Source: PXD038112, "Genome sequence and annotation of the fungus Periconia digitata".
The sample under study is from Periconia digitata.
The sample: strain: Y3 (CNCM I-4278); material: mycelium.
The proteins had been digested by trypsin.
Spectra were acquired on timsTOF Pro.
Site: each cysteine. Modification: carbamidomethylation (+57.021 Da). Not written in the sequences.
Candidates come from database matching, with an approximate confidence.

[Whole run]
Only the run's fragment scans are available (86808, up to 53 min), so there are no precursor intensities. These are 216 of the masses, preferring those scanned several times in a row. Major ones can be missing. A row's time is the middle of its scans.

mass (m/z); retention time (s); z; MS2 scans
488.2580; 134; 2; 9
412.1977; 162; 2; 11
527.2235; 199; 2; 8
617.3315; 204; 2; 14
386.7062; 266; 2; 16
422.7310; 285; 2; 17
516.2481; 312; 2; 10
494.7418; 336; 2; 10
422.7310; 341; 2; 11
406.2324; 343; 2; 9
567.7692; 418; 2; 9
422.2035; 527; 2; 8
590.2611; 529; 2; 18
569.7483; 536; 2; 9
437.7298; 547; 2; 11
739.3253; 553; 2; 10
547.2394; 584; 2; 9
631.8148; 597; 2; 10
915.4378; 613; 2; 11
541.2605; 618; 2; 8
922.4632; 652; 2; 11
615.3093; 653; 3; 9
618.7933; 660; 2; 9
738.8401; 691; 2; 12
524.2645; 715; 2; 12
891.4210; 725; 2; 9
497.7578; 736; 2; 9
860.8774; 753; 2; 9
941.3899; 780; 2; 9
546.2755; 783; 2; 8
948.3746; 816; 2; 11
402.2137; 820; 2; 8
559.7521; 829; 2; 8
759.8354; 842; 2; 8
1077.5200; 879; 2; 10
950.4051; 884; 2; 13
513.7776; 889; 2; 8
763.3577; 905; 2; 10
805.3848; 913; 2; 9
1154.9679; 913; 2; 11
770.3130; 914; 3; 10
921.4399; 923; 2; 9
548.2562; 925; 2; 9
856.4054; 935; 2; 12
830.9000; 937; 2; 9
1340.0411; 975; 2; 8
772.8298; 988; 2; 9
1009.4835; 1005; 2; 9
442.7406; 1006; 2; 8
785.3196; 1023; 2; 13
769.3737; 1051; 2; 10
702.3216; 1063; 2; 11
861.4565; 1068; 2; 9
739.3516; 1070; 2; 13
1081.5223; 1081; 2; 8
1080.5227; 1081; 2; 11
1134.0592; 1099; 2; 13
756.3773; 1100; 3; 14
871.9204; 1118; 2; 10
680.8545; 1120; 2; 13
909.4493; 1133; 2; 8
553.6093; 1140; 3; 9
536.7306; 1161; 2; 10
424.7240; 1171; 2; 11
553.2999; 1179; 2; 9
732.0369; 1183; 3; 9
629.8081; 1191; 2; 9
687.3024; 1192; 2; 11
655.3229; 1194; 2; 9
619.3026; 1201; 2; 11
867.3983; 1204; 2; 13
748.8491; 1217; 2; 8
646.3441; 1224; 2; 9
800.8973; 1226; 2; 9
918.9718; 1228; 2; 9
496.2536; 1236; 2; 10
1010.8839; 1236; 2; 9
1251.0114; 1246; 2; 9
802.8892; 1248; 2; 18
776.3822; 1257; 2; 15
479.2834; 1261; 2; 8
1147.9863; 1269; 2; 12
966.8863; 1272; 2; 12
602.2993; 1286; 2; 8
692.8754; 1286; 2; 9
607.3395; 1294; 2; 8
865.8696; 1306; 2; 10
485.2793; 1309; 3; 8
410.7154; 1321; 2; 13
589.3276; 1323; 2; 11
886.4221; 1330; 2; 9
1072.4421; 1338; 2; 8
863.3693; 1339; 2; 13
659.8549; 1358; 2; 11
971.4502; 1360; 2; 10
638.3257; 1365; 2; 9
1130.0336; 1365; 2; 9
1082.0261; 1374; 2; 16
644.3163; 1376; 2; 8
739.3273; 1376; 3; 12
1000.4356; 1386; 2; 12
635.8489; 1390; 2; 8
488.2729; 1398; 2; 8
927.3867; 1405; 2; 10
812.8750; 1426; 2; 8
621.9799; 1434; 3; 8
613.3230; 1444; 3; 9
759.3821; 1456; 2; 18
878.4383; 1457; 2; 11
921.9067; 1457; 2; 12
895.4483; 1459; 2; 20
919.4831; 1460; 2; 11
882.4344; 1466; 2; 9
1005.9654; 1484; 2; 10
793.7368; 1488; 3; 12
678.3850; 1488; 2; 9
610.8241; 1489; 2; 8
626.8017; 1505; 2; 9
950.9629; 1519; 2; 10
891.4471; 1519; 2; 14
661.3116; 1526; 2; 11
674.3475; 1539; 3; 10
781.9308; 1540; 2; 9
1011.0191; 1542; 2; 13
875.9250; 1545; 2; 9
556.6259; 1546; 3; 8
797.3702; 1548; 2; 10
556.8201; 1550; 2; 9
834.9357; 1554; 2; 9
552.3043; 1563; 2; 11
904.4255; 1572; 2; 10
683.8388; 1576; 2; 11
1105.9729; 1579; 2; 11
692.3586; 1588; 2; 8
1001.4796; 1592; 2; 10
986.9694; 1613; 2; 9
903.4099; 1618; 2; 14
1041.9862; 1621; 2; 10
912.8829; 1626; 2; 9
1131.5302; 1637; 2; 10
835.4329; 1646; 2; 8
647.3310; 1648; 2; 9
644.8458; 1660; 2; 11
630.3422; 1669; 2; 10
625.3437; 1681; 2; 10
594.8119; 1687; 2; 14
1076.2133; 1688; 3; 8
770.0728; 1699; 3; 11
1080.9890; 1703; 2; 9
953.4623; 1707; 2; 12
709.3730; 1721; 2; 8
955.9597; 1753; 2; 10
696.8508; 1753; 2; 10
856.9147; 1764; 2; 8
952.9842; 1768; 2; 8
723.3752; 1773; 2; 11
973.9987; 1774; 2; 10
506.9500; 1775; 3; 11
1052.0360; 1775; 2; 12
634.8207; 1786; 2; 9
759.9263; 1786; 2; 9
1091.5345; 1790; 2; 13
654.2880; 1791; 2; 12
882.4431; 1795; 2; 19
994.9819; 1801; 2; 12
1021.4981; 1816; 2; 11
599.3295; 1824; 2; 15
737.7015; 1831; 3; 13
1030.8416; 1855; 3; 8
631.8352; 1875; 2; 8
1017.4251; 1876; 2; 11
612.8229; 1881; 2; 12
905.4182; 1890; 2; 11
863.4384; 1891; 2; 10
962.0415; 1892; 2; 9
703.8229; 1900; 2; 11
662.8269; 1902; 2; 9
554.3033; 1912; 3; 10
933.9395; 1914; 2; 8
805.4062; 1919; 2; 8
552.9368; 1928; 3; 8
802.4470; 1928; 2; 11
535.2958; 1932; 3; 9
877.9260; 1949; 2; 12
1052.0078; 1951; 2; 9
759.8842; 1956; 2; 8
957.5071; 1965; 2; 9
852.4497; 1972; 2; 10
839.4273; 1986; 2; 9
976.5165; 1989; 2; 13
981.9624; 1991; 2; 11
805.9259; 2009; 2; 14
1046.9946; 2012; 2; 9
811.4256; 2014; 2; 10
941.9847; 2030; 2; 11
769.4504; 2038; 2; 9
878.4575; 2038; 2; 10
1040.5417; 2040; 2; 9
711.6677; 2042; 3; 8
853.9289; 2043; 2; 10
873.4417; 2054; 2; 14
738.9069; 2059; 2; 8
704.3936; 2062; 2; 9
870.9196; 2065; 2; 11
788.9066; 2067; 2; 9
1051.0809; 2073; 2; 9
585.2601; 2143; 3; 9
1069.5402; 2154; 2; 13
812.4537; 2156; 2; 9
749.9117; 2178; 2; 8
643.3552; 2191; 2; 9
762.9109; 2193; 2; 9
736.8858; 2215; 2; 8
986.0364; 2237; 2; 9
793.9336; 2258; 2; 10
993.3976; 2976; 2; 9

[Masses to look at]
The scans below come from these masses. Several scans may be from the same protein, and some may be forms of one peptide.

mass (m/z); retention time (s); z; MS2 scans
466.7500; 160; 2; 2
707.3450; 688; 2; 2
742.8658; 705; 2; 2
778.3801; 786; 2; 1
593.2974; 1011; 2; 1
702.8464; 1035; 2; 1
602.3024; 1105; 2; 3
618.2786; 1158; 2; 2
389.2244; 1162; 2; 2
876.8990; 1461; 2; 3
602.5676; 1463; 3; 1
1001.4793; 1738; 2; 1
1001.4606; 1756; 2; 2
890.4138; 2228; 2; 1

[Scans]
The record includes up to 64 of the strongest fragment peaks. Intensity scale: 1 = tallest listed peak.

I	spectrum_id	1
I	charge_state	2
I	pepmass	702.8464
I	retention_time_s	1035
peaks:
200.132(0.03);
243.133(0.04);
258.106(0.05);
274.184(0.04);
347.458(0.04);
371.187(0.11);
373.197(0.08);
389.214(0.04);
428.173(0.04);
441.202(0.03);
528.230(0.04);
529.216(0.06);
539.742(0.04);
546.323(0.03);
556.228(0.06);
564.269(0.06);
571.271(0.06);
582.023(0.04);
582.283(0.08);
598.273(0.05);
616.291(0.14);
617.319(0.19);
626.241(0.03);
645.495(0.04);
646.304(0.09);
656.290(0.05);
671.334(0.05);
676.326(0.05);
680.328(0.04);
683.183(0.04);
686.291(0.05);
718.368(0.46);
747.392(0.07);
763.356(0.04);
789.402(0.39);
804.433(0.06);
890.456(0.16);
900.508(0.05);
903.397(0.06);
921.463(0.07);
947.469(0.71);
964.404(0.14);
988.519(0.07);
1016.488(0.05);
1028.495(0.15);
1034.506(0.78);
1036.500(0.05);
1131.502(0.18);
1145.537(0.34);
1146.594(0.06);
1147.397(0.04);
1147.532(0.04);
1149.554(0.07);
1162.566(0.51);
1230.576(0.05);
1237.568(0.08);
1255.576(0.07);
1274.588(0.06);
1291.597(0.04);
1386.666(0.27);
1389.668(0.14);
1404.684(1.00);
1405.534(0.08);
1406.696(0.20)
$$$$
Annotated peaks:
- 274.184: y2 +VR
- 389.214: y3 +D
- 617.319: y5 +DL
- 718.368: y6 +T
- 789.402: y7 +A
- 890.456: y8 +T
- 947.469: y9 +G
- 1034.506: y10 +S
- 1162.566: y11 +Q
- 1291.597: y12 +E
- 646.304: y12²⁺
- 243.133: b2 +LE
- 371.187: b3 +Q
- 616.291: b6 +SGT
- 903.397: b9 +ATD
- 1016.488: b10 +L
- 1131.502: b11 +D
- 1230.576: b12 +V
- 1145.537: y11-NH3
- 1274.588: y12-NH3
- 441.202: b4-NH3
- 598.273: b6-H2O
- 1404.684: precursor
- 258.106: int(EQ)
Proposed sequence: LEQSGTATDLDVR
Match confidence: high, 99%
From: Signal recognition particle subunit SRP72 (PDIGIT_LOCUS10462, A0A9W4UJY0)

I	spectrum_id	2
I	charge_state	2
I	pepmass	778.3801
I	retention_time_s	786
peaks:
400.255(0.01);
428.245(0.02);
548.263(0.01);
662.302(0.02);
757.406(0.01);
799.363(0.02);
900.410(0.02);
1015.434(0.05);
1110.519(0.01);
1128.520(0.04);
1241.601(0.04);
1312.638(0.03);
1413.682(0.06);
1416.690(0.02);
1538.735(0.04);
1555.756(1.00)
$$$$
Annotated peaks:
- 548.263: y5
- 662.302: y6 +N
- 799.363: y7 +H
- 900.410: y8 +T
- 1015.434: y9 +D
- 1128.520: y10 +L
- 1241.601: y11 +L
- 1312.638: y12 +A
- 1413.682: y13 +T
- 428.245: b5
- 757.406: b8 +LDT
- 400.255: a5
- 1555.756: precursor
Proposed sequence: AATALLDTHNADNTK
Match confidence: high, 99%
From: Signal recognition particle subunit SRP72 (PDIGIT_LOCUS10462, A0A9W4UJY0)

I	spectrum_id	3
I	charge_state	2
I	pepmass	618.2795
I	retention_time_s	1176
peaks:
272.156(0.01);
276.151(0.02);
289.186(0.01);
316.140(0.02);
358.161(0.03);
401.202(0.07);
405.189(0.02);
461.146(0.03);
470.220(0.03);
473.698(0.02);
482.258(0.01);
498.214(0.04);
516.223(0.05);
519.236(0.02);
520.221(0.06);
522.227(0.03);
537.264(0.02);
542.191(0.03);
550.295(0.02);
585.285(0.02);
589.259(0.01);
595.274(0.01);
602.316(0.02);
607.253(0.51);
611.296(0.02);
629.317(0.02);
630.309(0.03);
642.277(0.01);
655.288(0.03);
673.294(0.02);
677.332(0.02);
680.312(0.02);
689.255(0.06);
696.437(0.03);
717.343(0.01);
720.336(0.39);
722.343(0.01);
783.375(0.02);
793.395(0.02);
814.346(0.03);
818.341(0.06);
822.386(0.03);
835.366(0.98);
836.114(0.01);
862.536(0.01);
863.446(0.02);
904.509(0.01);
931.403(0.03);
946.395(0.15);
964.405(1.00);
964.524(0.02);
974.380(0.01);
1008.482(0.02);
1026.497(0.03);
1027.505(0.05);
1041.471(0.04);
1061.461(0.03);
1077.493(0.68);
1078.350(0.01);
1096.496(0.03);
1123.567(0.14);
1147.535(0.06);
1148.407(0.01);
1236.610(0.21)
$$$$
Annotated peaks:
- 276.151: y2 +EK
- 405.189: y3 +E
- 520.221: y4 +D
- 607.253: y5 +S
- 720.336: y6 +L
- 835.366: y7 +D
- 964.405: y8 +E
- 1077.493: y9 +L
- 272.156: b3 +SAL
- 401.202: b4 +E
- 516.223: b5 +D
- 629.317: b6 +L
- 818.341: y7-NH3
- 946.395: y8-H2O
- 473.698: y8-H2O²⁺
- 498.214: b5-H2O
- 611.296: b6-H2O
- 358.161: int(LED)
- 461.146: int(SDEE)
Proposed sequence: SALEDLSDEEK
Match confidence: high, 99%
From: Signal recognition particle subunit SRP72 (PDIGIT_LOCUS10462, A0A9W4UJY0)

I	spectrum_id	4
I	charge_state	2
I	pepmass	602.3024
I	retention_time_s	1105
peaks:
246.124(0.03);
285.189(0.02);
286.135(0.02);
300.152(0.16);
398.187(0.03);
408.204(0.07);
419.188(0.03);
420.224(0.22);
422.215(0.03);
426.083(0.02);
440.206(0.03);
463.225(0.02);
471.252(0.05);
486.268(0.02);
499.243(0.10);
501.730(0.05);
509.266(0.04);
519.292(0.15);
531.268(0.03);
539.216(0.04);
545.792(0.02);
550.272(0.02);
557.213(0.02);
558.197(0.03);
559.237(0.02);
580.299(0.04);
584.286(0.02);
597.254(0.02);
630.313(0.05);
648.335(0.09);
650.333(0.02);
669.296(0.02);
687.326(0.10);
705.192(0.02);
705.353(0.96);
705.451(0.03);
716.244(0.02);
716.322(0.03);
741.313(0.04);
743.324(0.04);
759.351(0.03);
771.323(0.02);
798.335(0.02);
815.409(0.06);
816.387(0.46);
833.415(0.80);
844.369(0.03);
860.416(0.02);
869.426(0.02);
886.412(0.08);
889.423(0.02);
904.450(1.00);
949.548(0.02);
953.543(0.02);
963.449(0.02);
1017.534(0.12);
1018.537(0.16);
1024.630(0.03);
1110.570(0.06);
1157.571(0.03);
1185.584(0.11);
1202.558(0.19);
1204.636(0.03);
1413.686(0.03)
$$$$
Annotated peaks:
- 420.224: y3 +CLK
- 519.292: y4 +V
- 648.335: y5 +E
- 705.353: y6 +G
- 833.415: y7 +Q
- 904.450: y8 +A
- 1017.534: y9 +L
- 509.266: y9²⁺
- 300.152: b3 +GEL
- 499.243: b5 +AQ
- 630.313: y5-H2O
- 815.409: y7-H2O
- 816.387: y7-NH3
- 408.204: y7-H2O²⁺
- 471.252: a5
- 286.135: int(GEV)
Proposed sequence: GELAQGEVCLK
Match confidence: high, 99%
From: Signal recognition particle subunit SRP72 (PDIGIT_LOCUS10462, A0A9W4UJY0)

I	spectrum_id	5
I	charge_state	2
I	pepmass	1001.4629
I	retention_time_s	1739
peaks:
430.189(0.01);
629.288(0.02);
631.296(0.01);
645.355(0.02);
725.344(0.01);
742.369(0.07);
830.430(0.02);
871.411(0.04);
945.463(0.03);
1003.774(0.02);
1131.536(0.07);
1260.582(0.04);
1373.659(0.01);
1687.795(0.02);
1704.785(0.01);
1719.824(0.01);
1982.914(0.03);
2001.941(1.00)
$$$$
Annotated peaks:
- 645.355: y6
- 830.430: y8 +GQ
- 945.463: y9 +D
- 1131.536: y10 +W
- 1260.582: y11 +E
- 1373.659: y12 +L
- 1687.795: y15 +DAQ
- 430.189: b5
- 629.288: b7 +AQ
- 742.369: b8 +L
- 871.411: b9 +E
- 725.344: b8-NH3
- 2001.941: precursor
Proposed sequence: SGAVDAQLEWDGQGELAQK
Match confidence: fairly high, 90%
From: Signal recognition particle subunit SRP72 (PDIGIT_LOCUS10462, A0A9W4UJY0)

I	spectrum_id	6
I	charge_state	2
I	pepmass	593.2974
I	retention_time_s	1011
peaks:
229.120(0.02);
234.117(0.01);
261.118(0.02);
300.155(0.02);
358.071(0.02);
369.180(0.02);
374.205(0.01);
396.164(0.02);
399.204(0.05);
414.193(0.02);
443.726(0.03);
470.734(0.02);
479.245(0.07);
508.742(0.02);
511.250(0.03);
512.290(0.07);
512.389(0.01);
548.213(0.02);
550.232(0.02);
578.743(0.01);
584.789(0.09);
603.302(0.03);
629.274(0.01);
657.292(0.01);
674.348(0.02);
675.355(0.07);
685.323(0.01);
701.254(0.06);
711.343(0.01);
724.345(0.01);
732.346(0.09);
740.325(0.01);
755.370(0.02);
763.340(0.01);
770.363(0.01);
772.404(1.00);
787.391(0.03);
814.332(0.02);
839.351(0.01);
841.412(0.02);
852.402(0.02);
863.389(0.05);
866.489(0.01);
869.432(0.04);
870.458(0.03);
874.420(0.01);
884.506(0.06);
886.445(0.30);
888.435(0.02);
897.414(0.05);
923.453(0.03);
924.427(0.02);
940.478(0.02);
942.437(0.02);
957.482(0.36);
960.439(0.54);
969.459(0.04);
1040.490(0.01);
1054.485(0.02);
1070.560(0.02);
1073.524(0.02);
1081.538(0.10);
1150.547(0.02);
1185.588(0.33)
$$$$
Annotated peaks:
- 399.204: y3 +SHR
- 512.290: y4 +L
- 675.355: y5 +Y
- 772.404: y6 +P
- 886.445: y7 +N
- 443.726: y7²⁺
- 957.482: y8 +A
- 479.245: y8²⁺
- 1070.560: y9 +I
- 229.120: b2 +DI
- 300.155: b3 +A
- 414.193: b4 +N
- 511.250: b5 +P
- 787.391: b7 +YL
- 874.420: b8 +S
- 755.370: y6-NH3
- 869.432: y7-NH3
- 470.734: y8-NH3²⁺
- 657.292: b6-NH3
- 770.363: b7-NH3
- 584.789: precursor-NH3²⁺
- 1185.588: precursor
- 374.205: int(PYL)
Proposed sequence: DIANPYLSHR
Match confidence: high, 99%
From: Signal recognition particle subunit SRP72 (PDIGIT_LOCUS10462, A0A9W4UJY0)
Probably co-isolated: NIPMEGGNDIK [z=2] - y6 603.302, y7 732.346, y8 863.389, y9 960.439, y10 1073.524

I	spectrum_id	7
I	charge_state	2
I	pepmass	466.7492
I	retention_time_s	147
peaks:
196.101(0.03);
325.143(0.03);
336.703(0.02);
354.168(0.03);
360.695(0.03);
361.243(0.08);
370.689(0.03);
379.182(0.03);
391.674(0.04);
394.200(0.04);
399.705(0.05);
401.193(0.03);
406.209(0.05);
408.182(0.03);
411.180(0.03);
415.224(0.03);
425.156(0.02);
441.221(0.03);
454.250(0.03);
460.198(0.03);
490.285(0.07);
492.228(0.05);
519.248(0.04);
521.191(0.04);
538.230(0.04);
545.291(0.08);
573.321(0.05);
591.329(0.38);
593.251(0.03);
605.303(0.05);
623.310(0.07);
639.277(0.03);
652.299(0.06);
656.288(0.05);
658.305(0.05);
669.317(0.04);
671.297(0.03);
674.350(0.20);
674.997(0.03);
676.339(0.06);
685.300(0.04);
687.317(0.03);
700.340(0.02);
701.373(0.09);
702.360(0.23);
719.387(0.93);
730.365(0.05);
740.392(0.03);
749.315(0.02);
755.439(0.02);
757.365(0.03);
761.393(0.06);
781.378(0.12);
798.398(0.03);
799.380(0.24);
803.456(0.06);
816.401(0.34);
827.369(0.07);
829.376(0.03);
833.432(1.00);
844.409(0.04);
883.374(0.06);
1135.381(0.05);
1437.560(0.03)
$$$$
Annotated peaks:
- 361.243: y3 +TIK
- 490.285: y4 +E
- 591.329: y5 +T
- 719.387: y6 +Q
- 833.432: y7 +N
- 573.321: y5-H2O
- 701.373: y6-H2O
- 702.360: y6-NH3
- 816.401: y7-NH3
- 656.288: b6-NH3
- 460.198: int(QTET)
Proposed sequence: VNQTETIK
Match confidence: high, 99%
From: 60S ribosomal protein L11 (PDIGIT_LOCUS15002, A0A9W4UV97)

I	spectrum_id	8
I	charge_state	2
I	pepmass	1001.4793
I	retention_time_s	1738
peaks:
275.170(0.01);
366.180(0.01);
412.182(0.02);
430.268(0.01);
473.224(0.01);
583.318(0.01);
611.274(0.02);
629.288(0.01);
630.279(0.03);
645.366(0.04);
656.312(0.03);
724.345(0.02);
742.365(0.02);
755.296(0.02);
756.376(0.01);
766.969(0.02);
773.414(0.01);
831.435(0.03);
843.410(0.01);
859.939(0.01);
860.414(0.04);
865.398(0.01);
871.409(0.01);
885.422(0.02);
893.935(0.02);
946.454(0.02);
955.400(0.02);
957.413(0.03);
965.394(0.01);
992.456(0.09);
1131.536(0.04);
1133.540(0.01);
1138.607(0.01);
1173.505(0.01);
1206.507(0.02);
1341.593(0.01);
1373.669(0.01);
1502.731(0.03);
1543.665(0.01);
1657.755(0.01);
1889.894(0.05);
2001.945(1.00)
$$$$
The same precursor as scan 5 and at about the same time. The peaks in common include scan 5's b7, b8, b9, y6, y10 and y12.
Annotated peaks:
- 275.170: y2 +QK
- 645.366: y6
- 773.414: y7 +Q
- 1131.536: y10 +WDG
- 1373.669: y12 +LE
- 893.935: y16²⁺
- 629.288: b7
- 742.365: b8 +L
- 871.409: b9 +E
- 1543.665: b15
- 756.376: y7-NH3
- 885.422: y16-NH3²⁺
- 412.182: b5-H2O
- 611.274: b7-H2O
- 992.456: precursor-H2O²⁺
- 2001.945: precursor
Proposed sequence: SGAVDAQLEWDGQGELAQK
Match confidence: fairly high, 90%
From: Signal recognition particle subunit SRP72 (PDIGIT_LOCUS10462, A0A9W4UJY0)

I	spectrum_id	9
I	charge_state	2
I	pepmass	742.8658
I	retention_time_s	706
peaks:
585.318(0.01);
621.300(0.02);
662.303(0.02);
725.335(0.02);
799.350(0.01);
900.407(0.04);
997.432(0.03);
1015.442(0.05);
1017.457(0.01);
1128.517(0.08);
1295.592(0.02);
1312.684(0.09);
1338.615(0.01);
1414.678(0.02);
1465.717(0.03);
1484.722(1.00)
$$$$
Relative to scan 2, this peptide measures about 71.03 Da lighter. The peaks in common include scan 2's y6, y8, y9 and y10.
Annotated peaks:
- 662.303: y6
- 900.407: y8 +TH
- 1015.442: y9 +D
- 1128.517: y10 +L
- 621.300: y11²⁺ +L
- 585.318: b6
- 1338.615: b13
- 997.432: y9-H2O
- 1484.722: precursor
Proposed sequence: ATALLDTHNADNTK
Match confidence: fairly high, 90%
From: Signal recognition particle subunit SRP72 (PDIGIT_LOCUS10462, A0A9W4UJY0)

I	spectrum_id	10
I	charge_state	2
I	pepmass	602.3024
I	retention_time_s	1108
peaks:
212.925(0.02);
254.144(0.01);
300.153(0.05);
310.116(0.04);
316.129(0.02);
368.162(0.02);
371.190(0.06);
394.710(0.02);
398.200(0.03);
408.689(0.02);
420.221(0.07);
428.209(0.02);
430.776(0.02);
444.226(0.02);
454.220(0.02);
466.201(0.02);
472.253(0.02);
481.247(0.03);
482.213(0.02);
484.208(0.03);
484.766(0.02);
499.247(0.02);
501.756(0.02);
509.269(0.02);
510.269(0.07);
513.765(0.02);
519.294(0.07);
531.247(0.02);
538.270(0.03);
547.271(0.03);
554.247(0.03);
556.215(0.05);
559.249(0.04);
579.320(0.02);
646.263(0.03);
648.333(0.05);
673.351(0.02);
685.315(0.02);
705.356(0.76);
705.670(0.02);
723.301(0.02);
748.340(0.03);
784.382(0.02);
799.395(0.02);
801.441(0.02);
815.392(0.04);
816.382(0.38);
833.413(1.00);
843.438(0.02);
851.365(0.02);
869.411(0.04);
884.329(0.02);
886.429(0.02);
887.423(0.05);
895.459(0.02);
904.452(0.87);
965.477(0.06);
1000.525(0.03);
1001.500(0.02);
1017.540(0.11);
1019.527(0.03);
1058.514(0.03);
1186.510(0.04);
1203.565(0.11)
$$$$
Same precursor as scan 4 and at about the same time. Recurring here: that scan's y3, y4, y5, y6, y7, y8, y9 and y9²⁺.
Annotated peaks:
- 420.221: y3 +CLK
- 519.294: y4 +V
- 648.333: y5 +E
- 705.356: y6 +G
- 833.413: y7 +Q
- 904.452: y8 +A
- 1017.540: y9 +L
- 509.269: y9²⁺
- 300.153: b3 +GEL
- 371.190: b4 +A
- 499.247: b5 +Q
- 685.315: b7 +GE
- 784.382: b8 +V
- 815.392: y7-H2O
- 816.382: y7-NH3
- 886.429: y8-H2O
- 887.423: y8-NH3
Proposed sequence: GELAQGEVCLK
Match confidence: high, 99%
From: Signal recognition particle subunit SRP72 (PDIGIT_LOCUS10462, A0A9W4UJY0)

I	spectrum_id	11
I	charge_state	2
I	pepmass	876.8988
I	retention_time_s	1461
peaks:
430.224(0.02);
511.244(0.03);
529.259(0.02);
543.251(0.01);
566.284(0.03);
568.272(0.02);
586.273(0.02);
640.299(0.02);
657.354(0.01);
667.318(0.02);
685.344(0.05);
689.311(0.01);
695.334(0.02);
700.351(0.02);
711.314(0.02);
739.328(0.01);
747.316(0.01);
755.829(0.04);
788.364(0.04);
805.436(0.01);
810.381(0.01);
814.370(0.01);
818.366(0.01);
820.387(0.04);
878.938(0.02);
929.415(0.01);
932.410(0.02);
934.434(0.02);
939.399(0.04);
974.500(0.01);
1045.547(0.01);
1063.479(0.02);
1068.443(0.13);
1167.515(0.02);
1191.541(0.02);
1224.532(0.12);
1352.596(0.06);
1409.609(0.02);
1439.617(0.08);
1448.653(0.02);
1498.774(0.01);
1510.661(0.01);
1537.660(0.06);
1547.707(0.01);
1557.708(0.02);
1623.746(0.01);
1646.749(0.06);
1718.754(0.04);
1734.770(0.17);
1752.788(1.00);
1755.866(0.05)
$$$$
Annotated peaks:
- 566.284: y4
- 695.334: y5 +E
- 939.399: y7 +DE
- 1068.443: y8 +E
- 1167.515: y9 +V
- 1224.532: y10 +G
- 1352.596: y11 +Q
- 1439.617: y12 +S
- 1510.661: y13 +A
- 755.829: y13²⁺
- 1623.746: y14 +L
- 529.259: b5
- 586.273: b6 +G
- 685.344: b7 +V
- 929.415: b9 +ED
- 711.314: y12-H2O²⁺
- 747.316: y13-NH3²⁺
- 511.244: b5-H2O
- 568.272: b6-H2O
- 657.354: a7
- 1752.788: precursor
Proposed sequence: ELASQGVEDEEYDIR
Match confidence: high, 99%
From: Signal recognition particle subunit SRP72 (PDIGIT_LOCUS10462, A0A9W4UJY0)

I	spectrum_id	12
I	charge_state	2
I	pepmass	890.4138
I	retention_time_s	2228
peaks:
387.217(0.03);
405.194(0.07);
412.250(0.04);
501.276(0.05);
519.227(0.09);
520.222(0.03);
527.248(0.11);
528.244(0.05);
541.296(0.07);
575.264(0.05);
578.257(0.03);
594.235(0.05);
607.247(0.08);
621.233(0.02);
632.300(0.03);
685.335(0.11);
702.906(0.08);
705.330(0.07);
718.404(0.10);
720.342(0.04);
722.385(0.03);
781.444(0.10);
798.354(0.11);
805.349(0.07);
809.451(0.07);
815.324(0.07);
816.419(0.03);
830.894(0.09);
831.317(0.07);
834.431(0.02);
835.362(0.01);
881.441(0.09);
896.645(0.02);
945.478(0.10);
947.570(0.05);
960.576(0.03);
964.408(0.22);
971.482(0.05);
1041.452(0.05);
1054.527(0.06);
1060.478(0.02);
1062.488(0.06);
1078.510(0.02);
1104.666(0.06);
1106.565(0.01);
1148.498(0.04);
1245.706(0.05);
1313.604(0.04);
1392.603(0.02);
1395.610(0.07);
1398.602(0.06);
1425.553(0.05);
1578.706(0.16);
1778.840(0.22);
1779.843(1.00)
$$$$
Relative to scan 3, this peptide measures about 544.27 Da heavier. Shared peaks include that scan's y3, y4, y5, y6, y7 and y8. Moved by the same mass: scan 3's b3 to 816.419 (b8 here), b4 to 945.478 (b9 here), b5 to 1060.478 (b10 here).
Annotated peaks:
- 405.194: y3 +EEK
- 520.222: y4 +D
- 607.247: y5 +S
- 720.342: y6 +L
- 835.362: y7 +D
- 964.408: y8 +E
- 1395.610: y12
- 798.354: y14²⁺ +SL
- 632.300: b6
- 816.419: b8 +AL
- 945.478: b9 +E
- 1060.478: b10 +D
- 1578.706: y14-NH3
- 685.335: b7-H2O
Proposed sequence: AISLCSALEDLSDEEK
Match confidence: high, 99%
From: Signal recognition particle subunit SRP72 (PDIGIT_LOCUS10462, A0A9W4UJY0)

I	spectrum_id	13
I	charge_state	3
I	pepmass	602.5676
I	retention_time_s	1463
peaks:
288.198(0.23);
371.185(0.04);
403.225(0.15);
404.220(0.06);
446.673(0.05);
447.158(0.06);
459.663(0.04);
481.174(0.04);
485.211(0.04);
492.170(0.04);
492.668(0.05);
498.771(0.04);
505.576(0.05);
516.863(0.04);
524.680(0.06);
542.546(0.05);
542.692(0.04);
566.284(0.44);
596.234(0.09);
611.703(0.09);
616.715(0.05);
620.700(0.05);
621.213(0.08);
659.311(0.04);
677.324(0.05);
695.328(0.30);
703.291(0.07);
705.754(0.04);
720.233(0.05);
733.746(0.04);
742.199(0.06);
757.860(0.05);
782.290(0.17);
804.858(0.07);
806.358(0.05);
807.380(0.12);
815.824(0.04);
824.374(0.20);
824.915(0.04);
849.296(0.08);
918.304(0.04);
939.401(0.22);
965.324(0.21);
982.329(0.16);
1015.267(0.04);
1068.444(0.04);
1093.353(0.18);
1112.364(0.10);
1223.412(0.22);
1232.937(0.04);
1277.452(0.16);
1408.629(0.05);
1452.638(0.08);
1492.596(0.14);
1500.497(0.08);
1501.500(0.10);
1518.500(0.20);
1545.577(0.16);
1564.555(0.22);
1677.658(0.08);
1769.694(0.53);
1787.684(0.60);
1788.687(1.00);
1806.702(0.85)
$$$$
Compared with scan 11, this peptide measures about 52.90 Da heavier. Recurring here: that scan's y4, y5 and y7. Shifted by that mass, divided by the ion's charge: scan 11's b9 to 982.329, y10 to 1277.452, y13²⁺ to 782.290.
Annotated peaks:
- 288.198: y2 +IR
- 403.225: y3 +D
- 566.284: y4 +Y
- 695.328: y5 +E
- 824.374: y6 +E
- 939.401: y7 +D
- 1277.452: y10 +GVE(+52.91)
- 782.290: y13²⁺ +ASQ
- 982.329: b9
- 1518.500: b13
- 677.324: y5-H2O
- 806.358: y6-H2O
- 1545.577: y13-H2O
- 849.296: b8-H2O
- 965.324: b9-NH3
- 1093.353: b10-H2O
- 1223.412: b11-NH3
- 1500.497: b13-H2O
- 1501.500: b13-NH3
Proposed sequence: ELASQGVEDEEYDIR with an iron(III) ion in place of three protons (+52.911 Da); the site is not settled
Match confidence: fairly high, 90%
From: Signal recognition particle subunit SRP72 (PDIGIT_LOCUS10462, A0A9W4UJY0)

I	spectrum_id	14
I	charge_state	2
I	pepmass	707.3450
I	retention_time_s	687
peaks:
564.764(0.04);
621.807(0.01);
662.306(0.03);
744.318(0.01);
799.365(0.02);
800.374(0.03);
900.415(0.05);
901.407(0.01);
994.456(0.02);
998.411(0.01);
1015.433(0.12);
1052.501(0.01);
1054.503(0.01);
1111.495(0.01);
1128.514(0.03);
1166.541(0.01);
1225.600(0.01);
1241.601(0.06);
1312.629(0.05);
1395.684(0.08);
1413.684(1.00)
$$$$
Compared with scan 9, this peptide measures about 71.04 Da lighter. The peaks in common include scan 9's y6, y8, y9 and y10.
Annotated peaks:
- 662.306: y6
- 799.365: y7 +H
- 900.415: y8 +T
- 1015.433: y9 +D
- 1128.514: y10 +L
- 564.764: y10²⁺
- 1241.601: y11 +L
- 1312.629: y12 +A
- 1052.501: b10
- 1166.541: b11 +N
- 998.411: y9-NH3
- 1111.495: y10-NH3
- 1413.684: precursor
Proposed sequence: TALLDTHNADNTK
Match confidence: high, 99%
From: Signal recognition particle subunit SRP72 (PDIGIT_LOCUS10462, A0A9W4UJY0)

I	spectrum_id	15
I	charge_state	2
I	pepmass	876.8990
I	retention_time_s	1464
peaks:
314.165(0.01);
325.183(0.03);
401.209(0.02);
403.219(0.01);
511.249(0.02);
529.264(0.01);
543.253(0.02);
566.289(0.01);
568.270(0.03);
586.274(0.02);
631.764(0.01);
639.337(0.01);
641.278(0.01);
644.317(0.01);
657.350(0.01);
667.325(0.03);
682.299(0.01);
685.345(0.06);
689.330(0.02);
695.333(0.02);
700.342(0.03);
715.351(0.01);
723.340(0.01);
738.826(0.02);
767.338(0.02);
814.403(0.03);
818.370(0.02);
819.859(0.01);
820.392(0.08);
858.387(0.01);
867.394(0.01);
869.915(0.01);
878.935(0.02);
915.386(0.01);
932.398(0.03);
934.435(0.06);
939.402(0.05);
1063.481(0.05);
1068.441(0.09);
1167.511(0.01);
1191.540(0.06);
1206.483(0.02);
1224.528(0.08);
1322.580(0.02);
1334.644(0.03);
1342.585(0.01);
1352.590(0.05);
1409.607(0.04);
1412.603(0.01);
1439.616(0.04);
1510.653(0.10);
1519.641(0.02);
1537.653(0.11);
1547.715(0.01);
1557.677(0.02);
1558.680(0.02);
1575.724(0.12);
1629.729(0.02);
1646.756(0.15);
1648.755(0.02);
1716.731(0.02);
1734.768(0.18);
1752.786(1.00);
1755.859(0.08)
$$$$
The same precursor as scan 11 and at about the same time. The peaks in common include that scan's y5, y7, y8, y9, y10, y11, y12 and y13.
Annotated peaks:
- 566.289: y4
- 695.333: y5 +E
- 939.402: y7 +DE
- 1068.441: y8 +E
- 1167.511: y9 +V
- 1224.528: y10 +G
- 1352.590: y11 +Q
- 1439.616: y12 +S
- 1510.653: y13 +A
- 314.165: b3 +ELA
- 529.264: b5 +SQ
- 586.274: b6 +G
- 685.345: b7 +V
- 511.249: b5-H2O
- 568.270: b6-H2O
- 657.350: a7
- 1752.786: precursor
Proposed sequence: ELASQGVEDEEYDIR
Match confidence: high, 99%
From: Signal recognition particle subunit SRP72 (PDIGIT_LOCUS10462, A0A9W4UJY0)

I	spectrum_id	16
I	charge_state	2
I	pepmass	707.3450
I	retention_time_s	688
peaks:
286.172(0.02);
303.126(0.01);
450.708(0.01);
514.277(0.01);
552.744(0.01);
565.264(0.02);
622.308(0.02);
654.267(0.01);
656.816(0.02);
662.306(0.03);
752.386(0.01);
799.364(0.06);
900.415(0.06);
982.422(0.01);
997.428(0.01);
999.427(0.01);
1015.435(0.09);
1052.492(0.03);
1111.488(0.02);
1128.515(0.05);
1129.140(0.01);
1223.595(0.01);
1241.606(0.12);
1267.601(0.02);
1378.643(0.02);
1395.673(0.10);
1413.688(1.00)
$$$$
Same precursor as scan 14 and at about the same time. Recurring here: scan 14's b10, y6, y7, y8, y9, y10 and y11.
Annotated peaks:
- 662.306: y6
- 799.364: y7 +H
- 900.415: y8 +T
- 450.708: y8²⁺
- 1015.435: y9 +D
- 1128.515: y10 +L
- 1241.606: y11 +L
- 656.816: y12²⁺ +A
- 286.172: b3 +TAL
- 514.277: b5 +LD
- 752.386: b7 +TH
- 1052.492: b10 +NAD
- 1267.601: b12 +NT
- 997.428: y9-H2O
- 1111.488: y10-NH3
- 1223.595: y11-H2O
- 1413.688: precursor
Proposed sequence: TALLDTHNADNTK
Match confidence: high, 99%
From: Signal recognition particle subunit SRP72 (PDIGIT_LOCUS10462, A0A9W4UJY0)

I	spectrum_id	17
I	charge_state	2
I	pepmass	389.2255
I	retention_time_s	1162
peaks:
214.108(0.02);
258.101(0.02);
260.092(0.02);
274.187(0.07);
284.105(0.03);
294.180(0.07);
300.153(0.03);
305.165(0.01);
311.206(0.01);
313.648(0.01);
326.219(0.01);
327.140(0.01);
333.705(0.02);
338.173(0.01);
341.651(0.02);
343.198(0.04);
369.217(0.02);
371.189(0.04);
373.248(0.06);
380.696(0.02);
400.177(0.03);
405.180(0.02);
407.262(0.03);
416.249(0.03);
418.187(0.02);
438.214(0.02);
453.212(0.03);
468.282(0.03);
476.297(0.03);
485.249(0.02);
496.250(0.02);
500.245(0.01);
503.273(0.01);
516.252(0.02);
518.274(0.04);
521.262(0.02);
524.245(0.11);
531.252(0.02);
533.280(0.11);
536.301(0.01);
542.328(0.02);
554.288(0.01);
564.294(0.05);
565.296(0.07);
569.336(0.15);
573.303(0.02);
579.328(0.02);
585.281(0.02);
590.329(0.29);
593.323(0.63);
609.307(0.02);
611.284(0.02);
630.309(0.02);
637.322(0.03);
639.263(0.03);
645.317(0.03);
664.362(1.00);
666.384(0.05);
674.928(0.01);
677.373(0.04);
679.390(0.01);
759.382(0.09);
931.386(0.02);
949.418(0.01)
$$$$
Annotated peaks:
- 294.180: y2 +FK
- 407.262: y3 +I
- 536.301: y4 +E
- 593.323: y5 +G
- 664.362: y6 +A
- 371.189: b4
- 300.153: int(GEI)
Proposed sequence: LAGEIFK
Match confidence: high, 99%
From: Signal recognition particle subunit SRP72 (PDIGIT_LOCUS10462, A0A9W4UJY0)

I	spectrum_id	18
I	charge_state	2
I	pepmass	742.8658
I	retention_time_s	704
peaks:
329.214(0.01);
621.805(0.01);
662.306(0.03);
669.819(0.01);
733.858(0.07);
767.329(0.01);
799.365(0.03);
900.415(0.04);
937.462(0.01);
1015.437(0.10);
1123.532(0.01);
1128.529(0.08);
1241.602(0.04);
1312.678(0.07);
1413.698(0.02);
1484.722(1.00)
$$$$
Same precursor as scan 9 and at about the same time. Shared peaks include scan 9's y6, y8, y9 and y10.
Annotated peaks:
- 662.306: y6
- 799.365: y7 +H
- 900.415: y8 +T
- 1015.437: y9 +D
- 1128.529: y10 +L
- 1241.602: y11 +L
- 1413.698: y13 +TA
- 937.462: b9
- 1123.532: b11 +AD
- 669.819: b13²⁺ +NT
- 733.858: precursor-H2O²⁺
- 1484.722: precursor
Proposed sequence: ATALLDTHNADNTK
Match confidence: high, 99%
From: Signal recognition particle subunit SRP72 (PDIGIT_LOCUS10462, A0A9W4UJY0)

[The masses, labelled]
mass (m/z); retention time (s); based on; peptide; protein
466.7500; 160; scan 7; VNQTETIK; 60S ribosomal protein L11 (A0A9W4UV97)
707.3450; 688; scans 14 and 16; TALLDTHNADNTK; Signal recognition particle subunit SRP72 (A0A9W4UJY0)
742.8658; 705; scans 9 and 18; ATALLDTHNADNTK; Signal recognition particle subunit SRP72 (A0A9W4UJY0)
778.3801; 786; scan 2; AATALLDTHNADNTK; Signal recognition particle subunit SRP72 (A0A9W4UJY0)
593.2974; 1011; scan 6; DIANPYLSHR; Signal recognition particle subunit SRP72 (A0A9W4UJY0)
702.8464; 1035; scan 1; LEQSGTATDLDVR; Signal recognition particle subunit SRP72 (A0A9W4UJY0)
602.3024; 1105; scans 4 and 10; GELAQGEVCLK; Signal recognition particle subunit SRP72 (A0A9W4UJY0)
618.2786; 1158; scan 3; SALEDLSDEEK; Signal recognition particle subunit SRP72 (A0A9W4UJY0)
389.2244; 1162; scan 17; LAGEIFK; Signal recognition particle subunit SRP72 (A0A9W4UJY0)
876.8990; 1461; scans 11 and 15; ELASQGVEDEEYDIR; Signal recognition particle subunit SRP72 (A0A9W4UJY0)
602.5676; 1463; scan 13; ELASQGVEDEEYDIR + an iron(III) ion in place of three protons (+52.911 Da) (site open); Signal recognition particle subunit SRP72 (A0A9W4UJY0)
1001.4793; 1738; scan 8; SGAVDAQLEWDGQGELAQK; Signal recognition particle subunit SRP72 (A0A9W4UJY0)
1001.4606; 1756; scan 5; SGAVDAQLEWDGQGELAQK; Signal recognition particle subunit SRP72 (A0A9W4UJY0)
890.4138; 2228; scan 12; AISLCSALEDLSDEEK; Signal recognition particle subunit SRP72 (A0A9W4UJY0)

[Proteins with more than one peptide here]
- Scans 1, 2, 3, 4, 5, 6, 8, 9, 10, 11, 12, 13, 14, 15, 16, 17 and 18: 11 peptides of Signal recognition particle subunit SRP72 (PDIGIT_LOCUS10462, A0A9W4UJY0). These scans cover residues 127-141, 144-162, 187-197, 199-214, 269-278, 403-415 and 467-488 of its 663 residues.